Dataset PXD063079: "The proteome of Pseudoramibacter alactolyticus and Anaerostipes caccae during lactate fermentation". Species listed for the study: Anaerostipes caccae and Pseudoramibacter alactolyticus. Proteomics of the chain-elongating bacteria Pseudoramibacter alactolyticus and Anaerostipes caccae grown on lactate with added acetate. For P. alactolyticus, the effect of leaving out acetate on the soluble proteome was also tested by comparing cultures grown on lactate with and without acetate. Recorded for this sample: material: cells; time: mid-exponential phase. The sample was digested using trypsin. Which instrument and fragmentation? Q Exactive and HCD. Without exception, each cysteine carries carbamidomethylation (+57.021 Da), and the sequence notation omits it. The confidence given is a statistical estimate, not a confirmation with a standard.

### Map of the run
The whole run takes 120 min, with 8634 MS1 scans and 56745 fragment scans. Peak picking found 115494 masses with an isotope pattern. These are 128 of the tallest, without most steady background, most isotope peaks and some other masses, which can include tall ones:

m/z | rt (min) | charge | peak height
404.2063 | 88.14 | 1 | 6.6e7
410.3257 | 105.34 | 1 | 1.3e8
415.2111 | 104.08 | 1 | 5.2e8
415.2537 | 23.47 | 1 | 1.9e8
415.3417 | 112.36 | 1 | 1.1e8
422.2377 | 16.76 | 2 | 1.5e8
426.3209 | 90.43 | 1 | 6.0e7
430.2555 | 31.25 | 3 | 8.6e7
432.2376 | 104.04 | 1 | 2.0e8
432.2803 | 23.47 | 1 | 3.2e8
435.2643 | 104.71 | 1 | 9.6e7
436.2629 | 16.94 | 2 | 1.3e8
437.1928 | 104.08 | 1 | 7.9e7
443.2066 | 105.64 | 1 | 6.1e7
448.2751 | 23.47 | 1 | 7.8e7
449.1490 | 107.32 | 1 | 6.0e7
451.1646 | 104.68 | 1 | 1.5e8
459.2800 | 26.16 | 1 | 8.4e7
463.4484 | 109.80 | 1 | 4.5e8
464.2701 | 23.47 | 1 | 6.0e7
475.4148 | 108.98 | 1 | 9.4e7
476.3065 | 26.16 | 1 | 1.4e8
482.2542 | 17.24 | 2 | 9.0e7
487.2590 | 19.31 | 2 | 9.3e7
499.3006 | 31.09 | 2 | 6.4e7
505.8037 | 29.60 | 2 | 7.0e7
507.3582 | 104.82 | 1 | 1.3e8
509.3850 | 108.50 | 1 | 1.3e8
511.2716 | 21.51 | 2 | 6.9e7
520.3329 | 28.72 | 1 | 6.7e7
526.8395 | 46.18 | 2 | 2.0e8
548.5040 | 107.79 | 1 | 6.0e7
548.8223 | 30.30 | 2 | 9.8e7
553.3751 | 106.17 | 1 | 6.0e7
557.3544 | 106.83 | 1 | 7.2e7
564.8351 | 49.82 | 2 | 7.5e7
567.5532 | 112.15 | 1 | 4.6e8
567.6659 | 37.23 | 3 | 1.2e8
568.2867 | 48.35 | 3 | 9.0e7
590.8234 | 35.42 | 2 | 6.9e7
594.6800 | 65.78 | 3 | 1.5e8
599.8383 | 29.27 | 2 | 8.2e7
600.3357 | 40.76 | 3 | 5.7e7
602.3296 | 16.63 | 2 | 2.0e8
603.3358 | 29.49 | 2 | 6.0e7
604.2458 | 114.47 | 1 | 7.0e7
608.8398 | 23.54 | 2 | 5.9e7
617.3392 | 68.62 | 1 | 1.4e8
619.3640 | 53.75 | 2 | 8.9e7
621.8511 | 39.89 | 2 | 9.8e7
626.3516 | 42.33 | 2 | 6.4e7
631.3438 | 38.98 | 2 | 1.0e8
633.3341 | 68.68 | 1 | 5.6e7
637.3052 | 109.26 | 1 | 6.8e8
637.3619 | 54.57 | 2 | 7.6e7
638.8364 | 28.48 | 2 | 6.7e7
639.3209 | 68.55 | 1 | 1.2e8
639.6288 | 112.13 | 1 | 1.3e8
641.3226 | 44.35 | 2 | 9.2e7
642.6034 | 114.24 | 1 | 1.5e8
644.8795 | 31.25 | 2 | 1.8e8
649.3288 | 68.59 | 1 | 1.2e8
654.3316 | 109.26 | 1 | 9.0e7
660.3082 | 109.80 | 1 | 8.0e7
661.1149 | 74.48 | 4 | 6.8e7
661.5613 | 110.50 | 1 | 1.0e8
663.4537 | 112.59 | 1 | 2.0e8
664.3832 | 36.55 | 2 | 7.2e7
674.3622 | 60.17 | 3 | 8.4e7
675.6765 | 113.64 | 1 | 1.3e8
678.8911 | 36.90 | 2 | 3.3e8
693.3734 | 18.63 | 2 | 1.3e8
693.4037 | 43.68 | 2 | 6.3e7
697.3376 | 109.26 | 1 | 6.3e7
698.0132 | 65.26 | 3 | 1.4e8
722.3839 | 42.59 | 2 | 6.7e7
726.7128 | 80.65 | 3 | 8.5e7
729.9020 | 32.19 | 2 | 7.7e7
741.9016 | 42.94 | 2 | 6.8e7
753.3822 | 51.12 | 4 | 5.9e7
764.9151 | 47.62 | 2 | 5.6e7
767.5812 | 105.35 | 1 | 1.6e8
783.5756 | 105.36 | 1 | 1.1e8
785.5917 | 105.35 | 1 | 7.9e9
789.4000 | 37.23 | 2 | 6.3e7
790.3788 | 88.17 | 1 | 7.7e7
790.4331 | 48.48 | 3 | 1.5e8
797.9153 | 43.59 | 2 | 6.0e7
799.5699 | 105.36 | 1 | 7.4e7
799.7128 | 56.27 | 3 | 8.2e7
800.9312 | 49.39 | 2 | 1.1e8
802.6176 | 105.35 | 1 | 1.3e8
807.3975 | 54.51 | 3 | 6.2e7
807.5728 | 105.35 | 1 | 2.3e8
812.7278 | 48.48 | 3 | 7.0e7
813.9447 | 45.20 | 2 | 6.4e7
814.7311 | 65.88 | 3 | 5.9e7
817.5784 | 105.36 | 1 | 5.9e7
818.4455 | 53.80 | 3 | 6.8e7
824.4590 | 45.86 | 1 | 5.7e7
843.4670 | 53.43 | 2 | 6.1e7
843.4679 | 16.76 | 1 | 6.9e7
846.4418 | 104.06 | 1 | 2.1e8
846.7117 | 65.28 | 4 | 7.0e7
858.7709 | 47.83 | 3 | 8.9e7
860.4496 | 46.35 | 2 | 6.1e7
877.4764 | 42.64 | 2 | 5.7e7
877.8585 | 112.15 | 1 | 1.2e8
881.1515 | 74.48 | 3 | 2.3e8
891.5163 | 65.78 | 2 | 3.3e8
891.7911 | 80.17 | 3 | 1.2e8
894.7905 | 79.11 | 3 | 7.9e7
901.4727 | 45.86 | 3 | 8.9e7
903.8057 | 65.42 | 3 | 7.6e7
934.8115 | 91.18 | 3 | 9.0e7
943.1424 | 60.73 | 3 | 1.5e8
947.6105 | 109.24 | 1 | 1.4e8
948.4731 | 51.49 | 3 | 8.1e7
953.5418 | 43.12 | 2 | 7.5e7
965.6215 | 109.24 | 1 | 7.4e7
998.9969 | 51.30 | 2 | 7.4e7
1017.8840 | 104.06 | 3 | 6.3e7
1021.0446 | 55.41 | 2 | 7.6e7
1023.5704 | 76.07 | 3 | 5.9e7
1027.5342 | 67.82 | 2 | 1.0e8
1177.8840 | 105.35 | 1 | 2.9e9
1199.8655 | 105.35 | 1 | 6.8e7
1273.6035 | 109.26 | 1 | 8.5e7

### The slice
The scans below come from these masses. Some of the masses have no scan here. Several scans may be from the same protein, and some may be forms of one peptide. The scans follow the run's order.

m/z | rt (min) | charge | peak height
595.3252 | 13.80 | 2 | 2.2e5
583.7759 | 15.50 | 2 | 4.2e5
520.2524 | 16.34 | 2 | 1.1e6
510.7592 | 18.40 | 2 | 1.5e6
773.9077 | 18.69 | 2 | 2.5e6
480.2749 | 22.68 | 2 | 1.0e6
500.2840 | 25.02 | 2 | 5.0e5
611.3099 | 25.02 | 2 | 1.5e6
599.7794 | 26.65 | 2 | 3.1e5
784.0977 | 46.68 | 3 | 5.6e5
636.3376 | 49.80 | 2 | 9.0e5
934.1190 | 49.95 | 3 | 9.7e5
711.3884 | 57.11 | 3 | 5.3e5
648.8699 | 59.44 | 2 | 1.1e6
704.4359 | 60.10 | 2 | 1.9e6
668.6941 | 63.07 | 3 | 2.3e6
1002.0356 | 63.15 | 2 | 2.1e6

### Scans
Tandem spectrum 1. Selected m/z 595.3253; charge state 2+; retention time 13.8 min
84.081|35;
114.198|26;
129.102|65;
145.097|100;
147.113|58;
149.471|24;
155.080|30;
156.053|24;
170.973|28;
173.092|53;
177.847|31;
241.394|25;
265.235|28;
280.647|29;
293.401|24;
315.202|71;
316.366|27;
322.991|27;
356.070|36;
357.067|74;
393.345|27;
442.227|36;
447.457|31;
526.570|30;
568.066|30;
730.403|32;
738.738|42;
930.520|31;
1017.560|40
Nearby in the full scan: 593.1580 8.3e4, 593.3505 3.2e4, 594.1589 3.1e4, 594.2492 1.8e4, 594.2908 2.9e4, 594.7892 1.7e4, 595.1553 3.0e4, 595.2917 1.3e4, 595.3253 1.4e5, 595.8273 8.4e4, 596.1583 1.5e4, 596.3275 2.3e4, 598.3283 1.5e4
Plausible peptides:
  TASTVKDTAPAK [0.90]
Source protein: Ricin-type beta-trefoil lectin domain protein (HMP0721_0571, E6MEY8)
Fragment annotation:
145.097,a2
315.202,y3
129.102,y1-H2O
147.113,y1
173.092,b2
1017.560,y10
442.227,b5-H2O
84.081,imm(K-NH3)
730.403,y7
930.520,y9
155.080,b2-H2O

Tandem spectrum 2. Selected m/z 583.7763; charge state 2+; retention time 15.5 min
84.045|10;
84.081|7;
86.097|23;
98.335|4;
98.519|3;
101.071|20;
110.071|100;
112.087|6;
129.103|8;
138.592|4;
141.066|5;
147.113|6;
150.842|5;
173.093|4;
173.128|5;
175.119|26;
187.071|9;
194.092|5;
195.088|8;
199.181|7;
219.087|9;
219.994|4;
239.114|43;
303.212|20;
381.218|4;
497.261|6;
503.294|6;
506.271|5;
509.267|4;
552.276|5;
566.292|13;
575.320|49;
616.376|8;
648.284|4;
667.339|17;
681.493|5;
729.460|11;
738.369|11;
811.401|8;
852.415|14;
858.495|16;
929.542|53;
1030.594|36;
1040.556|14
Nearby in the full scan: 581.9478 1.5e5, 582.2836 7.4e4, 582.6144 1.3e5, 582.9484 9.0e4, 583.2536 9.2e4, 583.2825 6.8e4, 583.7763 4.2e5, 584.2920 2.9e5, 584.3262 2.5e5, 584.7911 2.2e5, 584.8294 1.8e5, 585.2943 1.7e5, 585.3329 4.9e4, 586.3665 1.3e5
Plausible peptides:
  ADQNATGQSFK [0.90]
Source protein: Ricin-type beta-trefoil lectin domain protein (HMP0721_0571, E6MEY8)
Fragment annotation:
101.071,imm(Q)
667.339,y6
852.415,y8
566.292,y5
738.369,y7
84.045,imm(Q-NH3)
187.071,b2
129.103,y1-H2O
84.081,imm(K-NH3)
147.113,y1
509.267,y4
381.218,y3
Looks chimeric with: HTAEIIAEKR/2 at m/z 584.33, with y1 175.119, b2 239.114, y2 303.212, y4 503.294, b5 552.276, y5 616.376, y6 729.460, y8 929.542

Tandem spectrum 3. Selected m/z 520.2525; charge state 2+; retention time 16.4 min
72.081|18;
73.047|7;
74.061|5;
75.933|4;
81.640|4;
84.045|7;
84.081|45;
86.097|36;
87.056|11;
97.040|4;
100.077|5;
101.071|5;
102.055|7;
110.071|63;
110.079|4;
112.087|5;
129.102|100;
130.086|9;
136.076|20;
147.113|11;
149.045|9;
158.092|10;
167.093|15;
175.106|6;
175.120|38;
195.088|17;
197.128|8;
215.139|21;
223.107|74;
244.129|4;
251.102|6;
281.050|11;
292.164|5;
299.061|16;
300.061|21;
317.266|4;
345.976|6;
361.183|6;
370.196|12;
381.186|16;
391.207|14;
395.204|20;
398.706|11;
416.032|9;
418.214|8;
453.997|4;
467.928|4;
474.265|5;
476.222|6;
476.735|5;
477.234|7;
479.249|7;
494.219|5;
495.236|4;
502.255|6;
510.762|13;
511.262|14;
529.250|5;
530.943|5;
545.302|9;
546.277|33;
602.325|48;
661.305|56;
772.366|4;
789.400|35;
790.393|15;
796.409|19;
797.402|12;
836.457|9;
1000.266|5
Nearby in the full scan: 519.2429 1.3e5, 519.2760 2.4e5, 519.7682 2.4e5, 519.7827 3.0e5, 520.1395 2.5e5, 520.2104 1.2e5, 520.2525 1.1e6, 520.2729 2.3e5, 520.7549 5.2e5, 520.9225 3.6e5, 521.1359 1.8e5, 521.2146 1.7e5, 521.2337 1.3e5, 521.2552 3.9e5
Plausible peptides:
  SYKDQGWR [0.95]
Source protein: Ricin-type beta-trefoil lectin domain protein (HMP0721_0571, E6MEY8)
Fragment annotation:
223.107,a2
661.305,y5
84.081,imm(K-NH3)
175.120,y1
789.400,y6
546.277,y4
136.076,imm(Y)
395.204,y6++
158.092,y1-NH3
418.214,y3
84.045,imm(Q-NH3)
361.183,b3-H2O
251.102,b2
476.735,y7++
101.071,imm(Q)
494.219,b4
529.250,y4-NH3
112.087,imm(R-NH3)
772.366,y6-NH3

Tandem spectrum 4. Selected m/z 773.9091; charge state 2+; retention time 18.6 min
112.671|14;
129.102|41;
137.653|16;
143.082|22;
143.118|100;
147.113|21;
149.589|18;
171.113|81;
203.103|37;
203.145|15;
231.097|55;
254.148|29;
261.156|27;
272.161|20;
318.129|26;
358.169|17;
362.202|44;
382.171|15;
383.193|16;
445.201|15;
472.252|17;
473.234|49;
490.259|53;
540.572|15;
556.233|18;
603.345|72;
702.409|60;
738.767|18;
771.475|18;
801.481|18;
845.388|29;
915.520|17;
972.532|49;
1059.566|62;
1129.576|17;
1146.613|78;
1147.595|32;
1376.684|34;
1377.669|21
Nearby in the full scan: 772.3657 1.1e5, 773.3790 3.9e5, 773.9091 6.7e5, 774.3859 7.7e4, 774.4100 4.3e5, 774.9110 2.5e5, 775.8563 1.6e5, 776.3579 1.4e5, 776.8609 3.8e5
Plausible peptides:
  AVTESSGNVVIQTNK [0.99]
Source protein: Ricin-type beta-trefoil lectin domain protein (HMP0721_0571, E6MEY8)
Fragment annotation:
143.118,a2
171.113,b2
1146.613,y11
603.345,y5
1059.566,y10
702.409,y6
231.097,int. TE
490.259,y4
972.532,y9
473.234,y4-NH3
362.202,y3
129.102,y1-H2O
203.103,int. TE-CO
1376.684,y13
845.388,b9
254.148,b3-H2O
261.156,y2
318.129,int. TES
147.113,y1
272.161,b3
801.481,y7
472.252,y4-H2O
915.520,y8
358.169,int. SGNV
1129.576,y11-NH3
383.193,b4-H2O

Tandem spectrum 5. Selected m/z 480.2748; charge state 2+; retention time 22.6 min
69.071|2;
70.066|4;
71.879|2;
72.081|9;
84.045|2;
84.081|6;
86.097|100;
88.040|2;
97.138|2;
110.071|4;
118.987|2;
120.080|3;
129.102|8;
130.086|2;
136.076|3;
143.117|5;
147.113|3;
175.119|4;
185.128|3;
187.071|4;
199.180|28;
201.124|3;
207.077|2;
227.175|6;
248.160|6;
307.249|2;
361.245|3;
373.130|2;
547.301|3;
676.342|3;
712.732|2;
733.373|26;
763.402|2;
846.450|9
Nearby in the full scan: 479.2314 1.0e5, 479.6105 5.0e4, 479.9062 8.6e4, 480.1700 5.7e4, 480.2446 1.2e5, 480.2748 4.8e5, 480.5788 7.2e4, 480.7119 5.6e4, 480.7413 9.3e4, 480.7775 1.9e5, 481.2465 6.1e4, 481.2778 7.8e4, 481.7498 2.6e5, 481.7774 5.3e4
Plausible peptides:
  ILGEGELTK [0.95]
Source protein: Large ribosomal subunit protein uL15 (rplO, E6MHK7)
Fragment annotation:
86.097,imm(L/I)
199.180,a2
733.373,y7
846.450,y8
129.102,y1-H2O
248.160,y2
84.081,imm(K-NH3)
227.175,b2
187.071,int. GE
361.245,y3
147.113,y1
676.342,y6
547.301,y5
84.045,imm(E-H2O)
130.086,y1-NH3

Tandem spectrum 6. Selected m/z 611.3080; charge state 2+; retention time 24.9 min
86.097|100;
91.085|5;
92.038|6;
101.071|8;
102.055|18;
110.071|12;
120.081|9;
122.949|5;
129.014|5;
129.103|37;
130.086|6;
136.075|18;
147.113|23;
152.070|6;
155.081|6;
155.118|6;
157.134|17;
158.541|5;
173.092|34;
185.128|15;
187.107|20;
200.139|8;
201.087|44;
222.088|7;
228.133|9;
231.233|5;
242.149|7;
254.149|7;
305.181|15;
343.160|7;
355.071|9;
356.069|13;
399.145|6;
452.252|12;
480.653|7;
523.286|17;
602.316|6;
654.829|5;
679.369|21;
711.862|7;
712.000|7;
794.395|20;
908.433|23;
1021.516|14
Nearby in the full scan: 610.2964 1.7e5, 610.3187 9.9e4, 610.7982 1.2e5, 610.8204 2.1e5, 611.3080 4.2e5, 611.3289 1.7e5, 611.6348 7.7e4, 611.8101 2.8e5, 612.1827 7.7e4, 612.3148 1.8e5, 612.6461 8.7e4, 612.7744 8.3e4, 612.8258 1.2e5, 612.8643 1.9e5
Plausible peptides:
  AELNDGVAFSAK [0.99]
Source protein: Ricin-type beta-trefoil lectin domain protein (HMP0721_0571, E6MEY8)
Fragment annotation:
86.097,imm(L/I)
201.087,b2
129.103,y1-H2O
173.092,a2
147.113,y1
908.433,y9
679.369,y7
794.395,y8
102.055,imm(E)
523.286,y5
305.181,y3
1021.516,y10
452.252,y4
228.133,int. LN
120.081,imm(F)
200.139,y2-H2O
343.160,int. LND
130.086,y1-NH3
602.316,precursor-H2O++

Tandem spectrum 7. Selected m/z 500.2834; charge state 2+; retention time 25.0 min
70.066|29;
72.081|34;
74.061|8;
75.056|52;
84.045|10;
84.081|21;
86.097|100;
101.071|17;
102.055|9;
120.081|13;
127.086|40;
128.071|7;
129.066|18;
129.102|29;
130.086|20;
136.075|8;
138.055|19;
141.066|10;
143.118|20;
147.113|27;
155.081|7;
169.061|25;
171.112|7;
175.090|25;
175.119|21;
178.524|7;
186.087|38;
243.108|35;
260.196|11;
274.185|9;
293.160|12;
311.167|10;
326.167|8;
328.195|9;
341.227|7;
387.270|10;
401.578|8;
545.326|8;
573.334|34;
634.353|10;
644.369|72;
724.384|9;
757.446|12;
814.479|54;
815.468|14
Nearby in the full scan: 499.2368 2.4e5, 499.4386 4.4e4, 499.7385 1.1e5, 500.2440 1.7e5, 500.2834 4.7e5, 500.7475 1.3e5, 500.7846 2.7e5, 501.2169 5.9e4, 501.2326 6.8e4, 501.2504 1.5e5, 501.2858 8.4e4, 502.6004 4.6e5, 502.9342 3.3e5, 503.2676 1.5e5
Plausible peptides:
  GQGIAGELVR [0.99]
Source protein: N-acetyltransferase domain-containing protein (HMP0721_2137, E6MJF2)
Fragment annotation:
86.097,imm(L/I)
644.369,y6
814.479,y8
186.087,b2
243.108,b3
72.081,imm(V)
573.334,y5
169.061,b2-NH3
175.119,y1
143.118,int. GI-CO
129.066,int. AG
101.071,imm(Q)
757.446,y7
84.045,imm(E-H2O)
387.270,y3
102.055,imm(E)
274.185,y2
171.112,int. GI

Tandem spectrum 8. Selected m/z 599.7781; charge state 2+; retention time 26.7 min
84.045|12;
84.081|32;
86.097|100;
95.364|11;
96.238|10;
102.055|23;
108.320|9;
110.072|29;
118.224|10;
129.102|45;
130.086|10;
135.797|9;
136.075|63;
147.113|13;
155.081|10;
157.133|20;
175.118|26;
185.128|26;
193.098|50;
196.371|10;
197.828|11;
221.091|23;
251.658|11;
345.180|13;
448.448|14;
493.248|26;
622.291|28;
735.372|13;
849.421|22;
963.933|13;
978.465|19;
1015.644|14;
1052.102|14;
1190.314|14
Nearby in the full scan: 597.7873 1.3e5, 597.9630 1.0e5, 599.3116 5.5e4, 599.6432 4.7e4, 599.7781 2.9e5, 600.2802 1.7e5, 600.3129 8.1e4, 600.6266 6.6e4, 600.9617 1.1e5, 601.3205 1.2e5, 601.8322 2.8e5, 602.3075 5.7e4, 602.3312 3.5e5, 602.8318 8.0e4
Plausible peptides:
  GYENLEGNFR [0.99]
Source protein: UDP-N-acetylglucosamine 1-carboxyvinyltransferase (murA, E6MIQ0)
Fragment annotation:
86.097,imm(L/I)
136.075,imm(Y)
193.098,a2
622.291,y5
175.118,y1
493.248,y4
221.091,b2
102.055,imm(E)
849.421,y7
978.465,y8
735.372,y6
84.045,imm(E-H2O)

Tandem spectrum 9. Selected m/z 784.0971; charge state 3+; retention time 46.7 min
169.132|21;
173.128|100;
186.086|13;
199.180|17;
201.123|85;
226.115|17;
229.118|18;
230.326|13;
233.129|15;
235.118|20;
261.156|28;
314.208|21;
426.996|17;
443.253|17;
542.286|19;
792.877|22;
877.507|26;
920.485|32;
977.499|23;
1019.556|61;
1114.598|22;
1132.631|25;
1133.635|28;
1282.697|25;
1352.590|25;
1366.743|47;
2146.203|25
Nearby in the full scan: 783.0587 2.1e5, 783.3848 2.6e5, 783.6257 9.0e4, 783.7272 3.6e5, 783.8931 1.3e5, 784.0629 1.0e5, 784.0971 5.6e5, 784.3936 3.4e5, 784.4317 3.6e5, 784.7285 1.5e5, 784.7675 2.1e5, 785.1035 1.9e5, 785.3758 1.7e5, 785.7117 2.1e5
Plausible peptides:
  TVIENVAKEPHIVDVANFLNK [0.90]
Source protein: UDP-N-acetylglucosamine 1-carboxyvinyltransferase (murA, E6MIQ0)
Fragment annotation:
173.128,a2
201.123,b2
1019.556,y9
1366.743,y12
920.485,y8
261.156,y2
1133.635,y10 13C
1132.631,y10
314.208,b3
235.118,int. PH
443.253,b4
186.086,int. AN

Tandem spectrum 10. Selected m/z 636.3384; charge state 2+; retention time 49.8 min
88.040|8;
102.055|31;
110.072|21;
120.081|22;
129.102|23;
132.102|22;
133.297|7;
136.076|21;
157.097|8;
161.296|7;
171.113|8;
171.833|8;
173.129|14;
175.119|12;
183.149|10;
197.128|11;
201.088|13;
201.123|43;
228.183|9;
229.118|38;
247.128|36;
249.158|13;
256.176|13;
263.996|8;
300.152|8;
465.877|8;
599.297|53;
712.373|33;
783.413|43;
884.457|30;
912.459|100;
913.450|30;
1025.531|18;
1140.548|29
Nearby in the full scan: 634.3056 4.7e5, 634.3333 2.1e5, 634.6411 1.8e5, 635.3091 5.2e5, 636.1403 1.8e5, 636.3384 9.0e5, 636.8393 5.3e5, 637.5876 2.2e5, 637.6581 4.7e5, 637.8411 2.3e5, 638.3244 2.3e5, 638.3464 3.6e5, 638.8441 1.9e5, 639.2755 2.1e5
Plausible peptides:
  RVPMDLAELDI [0.99]
Source protein: UDP-N-acetylglucosamine 1-carboxyvinyltransferase (murA, E6MIQ0)
Fragment annotation:
912.459,b8
599.297,b5
783.413,b7
229.118,y2-H2O
247.128,y2
712.373,b6
102.055,imm(E)
132.102,y1
1025.531,b9
201.088,int. AE
256.176,b2
197.128,int. VP
228.183,a2
300.152,b5++
88.040,imm(D)

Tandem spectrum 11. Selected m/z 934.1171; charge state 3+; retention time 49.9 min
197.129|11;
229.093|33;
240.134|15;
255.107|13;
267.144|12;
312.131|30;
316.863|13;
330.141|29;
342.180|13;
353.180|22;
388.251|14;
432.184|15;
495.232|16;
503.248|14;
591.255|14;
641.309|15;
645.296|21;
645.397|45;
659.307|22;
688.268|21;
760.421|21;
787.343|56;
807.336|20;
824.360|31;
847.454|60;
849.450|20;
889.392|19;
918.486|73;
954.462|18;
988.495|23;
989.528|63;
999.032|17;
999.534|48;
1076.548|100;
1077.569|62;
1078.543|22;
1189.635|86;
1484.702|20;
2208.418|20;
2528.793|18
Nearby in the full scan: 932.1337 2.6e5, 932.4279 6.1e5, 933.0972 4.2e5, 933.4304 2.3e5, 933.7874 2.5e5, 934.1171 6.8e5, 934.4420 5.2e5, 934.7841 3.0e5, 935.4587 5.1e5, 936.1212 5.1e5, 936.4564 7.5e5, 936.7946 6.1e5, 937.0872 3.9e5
Plausible peptides:
  NNTFSLM(ox)PASSACNVLSAASDGTVQIK via the M+1 peak [0.90]
Source protein: Ricin-type beta-trefoil lectin domain protein (HMP0721_0571, E6MEY8)
Fragment annotation:
1076.548,y11
1189.635,y12
918.486,y9
989.528,y10
847.454,y8
645.397,y6
229.093,b2
824.360,b7
312.131,b3-H2O
330.141,b3
988.495,y20++
659.307,b6-H2O
760.421,y7
807.336,b7-NH3
388.251,y3

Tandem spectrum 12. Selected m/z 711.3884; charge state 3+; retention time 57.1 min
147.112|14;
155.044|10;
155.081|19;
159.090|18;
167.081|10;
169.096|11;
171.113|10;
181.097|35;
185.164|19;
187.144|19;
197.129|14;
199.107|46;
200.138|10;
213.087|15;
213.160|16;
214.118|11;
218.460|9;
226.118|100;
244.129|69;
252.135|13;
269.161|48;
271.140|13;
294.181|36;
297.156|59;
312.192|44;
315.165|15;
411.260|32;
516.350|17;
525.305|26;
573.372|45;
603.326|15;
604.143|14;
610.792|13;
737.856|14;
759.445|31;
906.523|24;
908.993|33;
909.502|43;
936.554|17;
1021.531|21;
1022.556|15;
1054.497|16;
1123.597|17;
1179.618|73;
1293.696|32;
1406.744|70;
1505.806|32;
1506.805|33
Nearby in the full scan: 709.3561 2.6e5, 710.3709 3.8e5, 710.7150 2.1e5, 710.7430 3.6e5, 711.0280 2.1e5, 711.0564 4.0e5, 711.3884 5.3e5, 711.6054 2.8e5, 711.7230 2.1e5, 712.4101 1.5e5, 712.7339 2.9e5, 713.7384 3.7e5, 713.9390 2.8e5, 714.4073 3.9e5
Plausible peptides:
  AATAPTLVNLGTDFWGQIKK via the M+1 peak [0.98]
Source protein: Ricin-type beta-trefoil lectin domain protein (HMP0721_0571, E6MEY8)
Fragment annotation:
226.118,b3-H2O
1179.618,y10
1406.744,y12
244.129,b3
297.156,b4-H2O
199.107,int. PT
573.372,y5
312.192,int. PTL
909.502,y16++ 13C
294.181,int. PTL-H2O
181.097,int. PT-H2O
1506.805,y13 13C
908.993,y16++
1505.806,y13
411.260,int. PTLV
759.445,y6
525.305,int. PTLVN
906.523,y7
1021.531,y8
185.164,int. LV-CO
159.090,imm(W)
516.350,y4
213.160,int. LV
315.165,b4
147.112,y1
169.096,int. AP
214.118,int. VN
171.113,int. LG

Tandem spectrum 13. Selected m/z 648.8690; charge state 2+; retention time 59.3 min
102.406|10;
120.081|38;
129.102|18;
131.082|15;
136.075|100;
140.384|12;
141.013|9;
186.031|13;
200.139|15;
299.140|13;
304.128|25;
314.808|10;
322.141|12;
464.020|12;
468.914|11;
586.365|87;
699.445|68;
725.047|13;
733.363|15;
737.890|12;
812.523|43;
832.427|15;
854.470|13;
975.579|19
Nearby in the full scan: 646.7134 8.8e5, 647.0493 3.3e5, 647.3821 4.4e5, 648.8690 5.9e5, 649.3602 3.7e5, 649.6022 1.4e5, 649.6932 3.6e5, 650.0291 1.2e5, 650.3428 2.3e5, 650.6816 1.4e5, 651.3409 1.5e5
Plausible peptides:
  ASYYLLGALLGR [0.90]
Source protein: UDP-N-acetylglucosamine 1-carboxyvinyltransferase (murA, E6MIQ0)
Fragment annotation:
136.075,imm(Y)
586.365,y6
699.445,y7
812.523,y8
304.128,b3-H2O
975.579,y9
131.082,a2
322.141,b3

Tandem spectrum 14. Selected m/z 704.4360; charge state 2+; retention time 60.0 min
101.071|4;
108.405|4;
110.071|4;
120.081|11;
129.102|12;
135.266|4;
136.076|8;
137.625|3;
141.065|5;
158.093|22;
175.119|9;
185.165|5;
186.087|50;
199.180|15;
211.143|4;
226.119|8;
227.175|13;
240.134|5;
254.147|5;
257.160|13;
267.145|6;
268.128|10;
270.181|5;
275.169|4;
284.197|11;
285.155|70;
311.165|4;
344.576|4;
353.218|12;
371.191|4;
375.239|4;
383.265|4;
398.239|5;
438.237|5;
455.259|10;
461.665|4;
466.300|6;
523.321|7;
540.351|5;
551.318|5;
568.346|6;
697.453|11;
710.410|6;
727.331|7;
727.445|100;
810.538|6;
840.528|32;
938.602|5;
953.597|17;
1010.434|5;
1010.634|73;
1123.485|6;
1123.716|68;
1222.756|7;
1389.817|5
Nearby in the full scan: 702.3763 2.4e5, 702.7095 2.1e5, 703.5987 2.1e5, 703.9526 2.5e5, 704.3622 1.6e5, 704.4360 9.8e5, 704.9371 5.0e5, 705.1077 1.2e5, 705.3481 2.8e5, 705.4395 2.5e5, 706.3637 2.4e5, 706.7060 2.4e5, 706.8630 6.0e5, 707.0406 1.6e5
Plausible peptides:
  NAVLGLIPAAILSR [0.99]
Source protein: UDP-N-acetylglucosamine 1-carboxyvinyltransferase (murA, E6MIQ0)
Fragment annotation:
727.445,y7
1010.634,y10
285.155,b3
1123.716,y11
186.087,b2
840.528,y8
158.093,a2
199.180,int. LI-CO
227.175,int. LI
257.160,a3
353.218,int. IPAA
284.197,int. AVL
268.128,b3-NH3
455.259,b5
175.119,y1
568.346,b6
267.145,b3-H2O
466.300,int. PAAIL
398.239,b4
270.181,int. VLG
551.318,b6-NH3
438.237,b5-NH3
540.351,a6
240.134,int. PAA
383.265,int. VLGL
211.143,int. IP
375.239,y3

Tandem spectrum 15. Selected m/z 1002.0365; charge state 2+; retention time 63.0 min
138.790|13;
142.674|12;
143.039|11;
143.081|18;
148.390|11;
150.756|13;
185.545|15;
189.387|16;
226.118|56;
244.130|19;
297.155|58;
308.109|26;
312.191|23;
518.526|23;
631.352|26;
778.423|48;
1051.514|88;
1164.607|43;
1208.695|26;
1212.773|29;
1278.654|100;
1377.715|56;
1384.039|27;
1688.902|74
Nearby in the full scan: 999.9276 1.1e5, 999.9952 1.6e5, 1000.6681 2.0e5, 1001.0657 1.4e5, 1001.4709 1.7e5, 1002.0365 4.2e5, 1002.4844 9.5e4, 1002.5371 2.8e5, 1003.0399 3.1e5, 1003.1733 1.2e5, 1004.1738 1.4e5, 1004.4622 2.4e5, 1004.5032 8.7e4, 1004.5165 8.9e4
Plausible peptides:
  AATAPTLVNLGTDFWGQIK [0.99]
Source protein: Ricin-type beta-trefoil lectin domain protein (HMP0721_0571, E6MEY8)
Fragment annotation:
1278.654,y11
1051.514,y9
1688.902,y15
297.155,b4-H2O
226.118,b3-H2O
1377.715,y12
778.423,y6
1164.607,y10
631.352,y5
312.191,int. PTL
244.130,b3
143.081,b2

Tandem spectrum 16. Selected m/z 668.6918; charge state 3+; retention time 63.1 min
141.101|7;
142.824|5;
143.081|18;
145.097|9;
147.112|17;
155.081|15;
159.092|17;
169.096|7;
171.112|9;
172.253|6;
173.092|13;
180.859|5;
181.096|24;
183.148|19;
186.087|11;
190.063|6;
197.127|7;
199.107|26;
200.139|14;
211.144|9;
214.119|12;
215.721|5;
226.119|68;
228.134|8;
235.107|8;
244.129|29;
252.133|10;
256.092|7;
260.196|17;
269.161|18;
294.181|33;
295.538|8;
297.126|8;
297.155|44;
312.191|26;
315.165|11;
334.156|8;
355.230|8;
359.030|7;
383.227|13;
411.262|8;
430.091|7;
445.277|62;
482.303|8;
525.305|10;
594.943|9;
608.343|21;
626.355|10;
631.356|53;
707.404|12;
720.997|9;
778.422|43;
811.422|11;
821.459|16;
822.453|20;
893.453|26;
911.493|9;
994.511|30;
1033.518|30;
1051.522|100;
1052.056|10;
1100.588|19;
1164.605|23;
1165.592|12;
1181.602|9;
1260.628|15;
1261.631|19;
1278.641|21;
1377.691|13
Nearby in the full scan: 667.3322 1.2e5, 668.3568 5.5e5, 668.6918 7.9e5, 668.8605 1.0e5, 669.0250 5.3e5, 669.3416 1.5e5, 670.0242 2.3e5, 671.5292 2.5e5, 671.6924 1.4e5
Plausible peptides:
  AATAPTLVNLGTDFWGQIK via the M+1 peak [0.99]
Source protein: Ricin-type beta-trefoil lectin domain protein (HMP0721_0571, E6MEY8)
Fragment annotation:
1051.522,y9
226.119,b3-H2O
445.277,y4
631.356,y5
297.155,b4-H2O
778.422,y6
294.181,int. PTL-H2O
1033.518,y9-H2O
994.511,y8
244.129,b3
312.191,int. PTL
893.453,y7
199.107,int. PT
181.096,int. PT-H2O
1164.605,y10
608.343,b7-H2O
1278.641,y11
1261.631,y11-NH3
143.081,b2
147.112,y1
260.196,y2
159.092,imm(W)
821.459,b9-H2O
155.081,int. AT-H2O
1260.628,y11-H2O
200.139,int. NL-CO
383.227,int. APTL
173.092,int. AT
707.404,b8-H2O
214.119,int. VN
315.165,b4
186.087,int. GQ
626.355,b7
525.305,int. PTLVN
171.112,int. LG
145.097,int. AT-CO
411.262,int. PTLV
228.134,int. NL
334.156,int. FW
169.096,int. AP
141.101,int. AP-CO

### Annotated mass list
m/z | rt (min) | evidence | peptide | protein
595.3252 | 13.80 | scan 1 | TASTVKDTAPAK | Ricin-type beta-trefoil lectin domain protein (E6MEY8)
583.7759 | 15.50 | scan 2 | ADQNATGQSFK | Ricin-type beta-trefoil lectin domain protein (E6MEY8)
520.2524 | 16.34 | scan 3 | SYKDQGWR | Ricin-type beta-trefoil lectin domain protein (E6MEY8)
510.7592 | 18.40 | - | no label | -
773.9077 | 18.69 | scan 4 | AVTESSGNVVIQTNK | Ricin-type beta-trefoil lectin domain protein (E6MEY8)
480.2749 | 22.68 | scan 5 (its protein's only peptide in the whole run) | ILGEGELTK | rplO (rests on one peptide)
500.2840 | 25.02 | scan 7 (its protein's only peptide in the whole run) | GQGIAGELVR | N-acetyltransferase domain-containing protein (E6MJF2) (rests on one peptide)
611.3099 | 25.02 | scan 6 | AELNDGVAFSAK | Ricin-type beta-trefoil lectin domain protein (E6MEY8)
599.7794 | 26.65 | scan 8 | GYENLEGNFR | murA
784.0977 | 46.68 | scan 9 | TVIENVAKEPHIVDVANFLNK | murA
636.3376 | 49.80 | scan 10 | RVPMDLAELDI | murA
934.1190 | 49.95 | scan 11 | NNTFSLM(ox)PASSACNVLSAASDGTVQIK via the M+1 peak | Ricin-type beta-trefoil lectin domain protein (E6MEY8)
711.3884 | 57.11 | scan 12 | AATAPTLVNLGTDFWGQIKK via the M+1 peak | Ricin-type beta-trefoil lectin domain protein (E6MEY8)
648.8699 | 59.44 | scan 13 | ASYYLLGALLGR | murA
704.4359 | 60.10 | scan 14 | NAVLGLIPAAILSR | murA
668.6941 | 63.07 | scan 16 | AATAPTLVNLGTDFWGQIK via the M+1 peak | Ricin-type beta-trefoil lectin domain protein (E6MEY8)
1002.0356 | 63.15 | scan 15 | AATAPTLVNLGTDFWGQIK | Ricin-type beta-trefoil lectin domain protein (E6MEY8)

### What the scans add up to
- Scans 1, 2, 3, 4, 6, 11, 12, 15 and 16: 8 peptides of Ricin-type beta-trefoil lectin domain protein (HMP0721_0571, E6MEY8). These scans cover residues 35-46, 129-166, 180-191, 243-262 and 416-438 of its 701 residues.
- Scans 8, 9, 10, 13 and 14: 5 peptides of UDP-N-acetylglucosamine 1-carboxyvinyltransferase (murA, E6MIQ0). These scans cover residues 23-36, 95-106, 182-202, 400-409 and 417-427 of its 427 residues.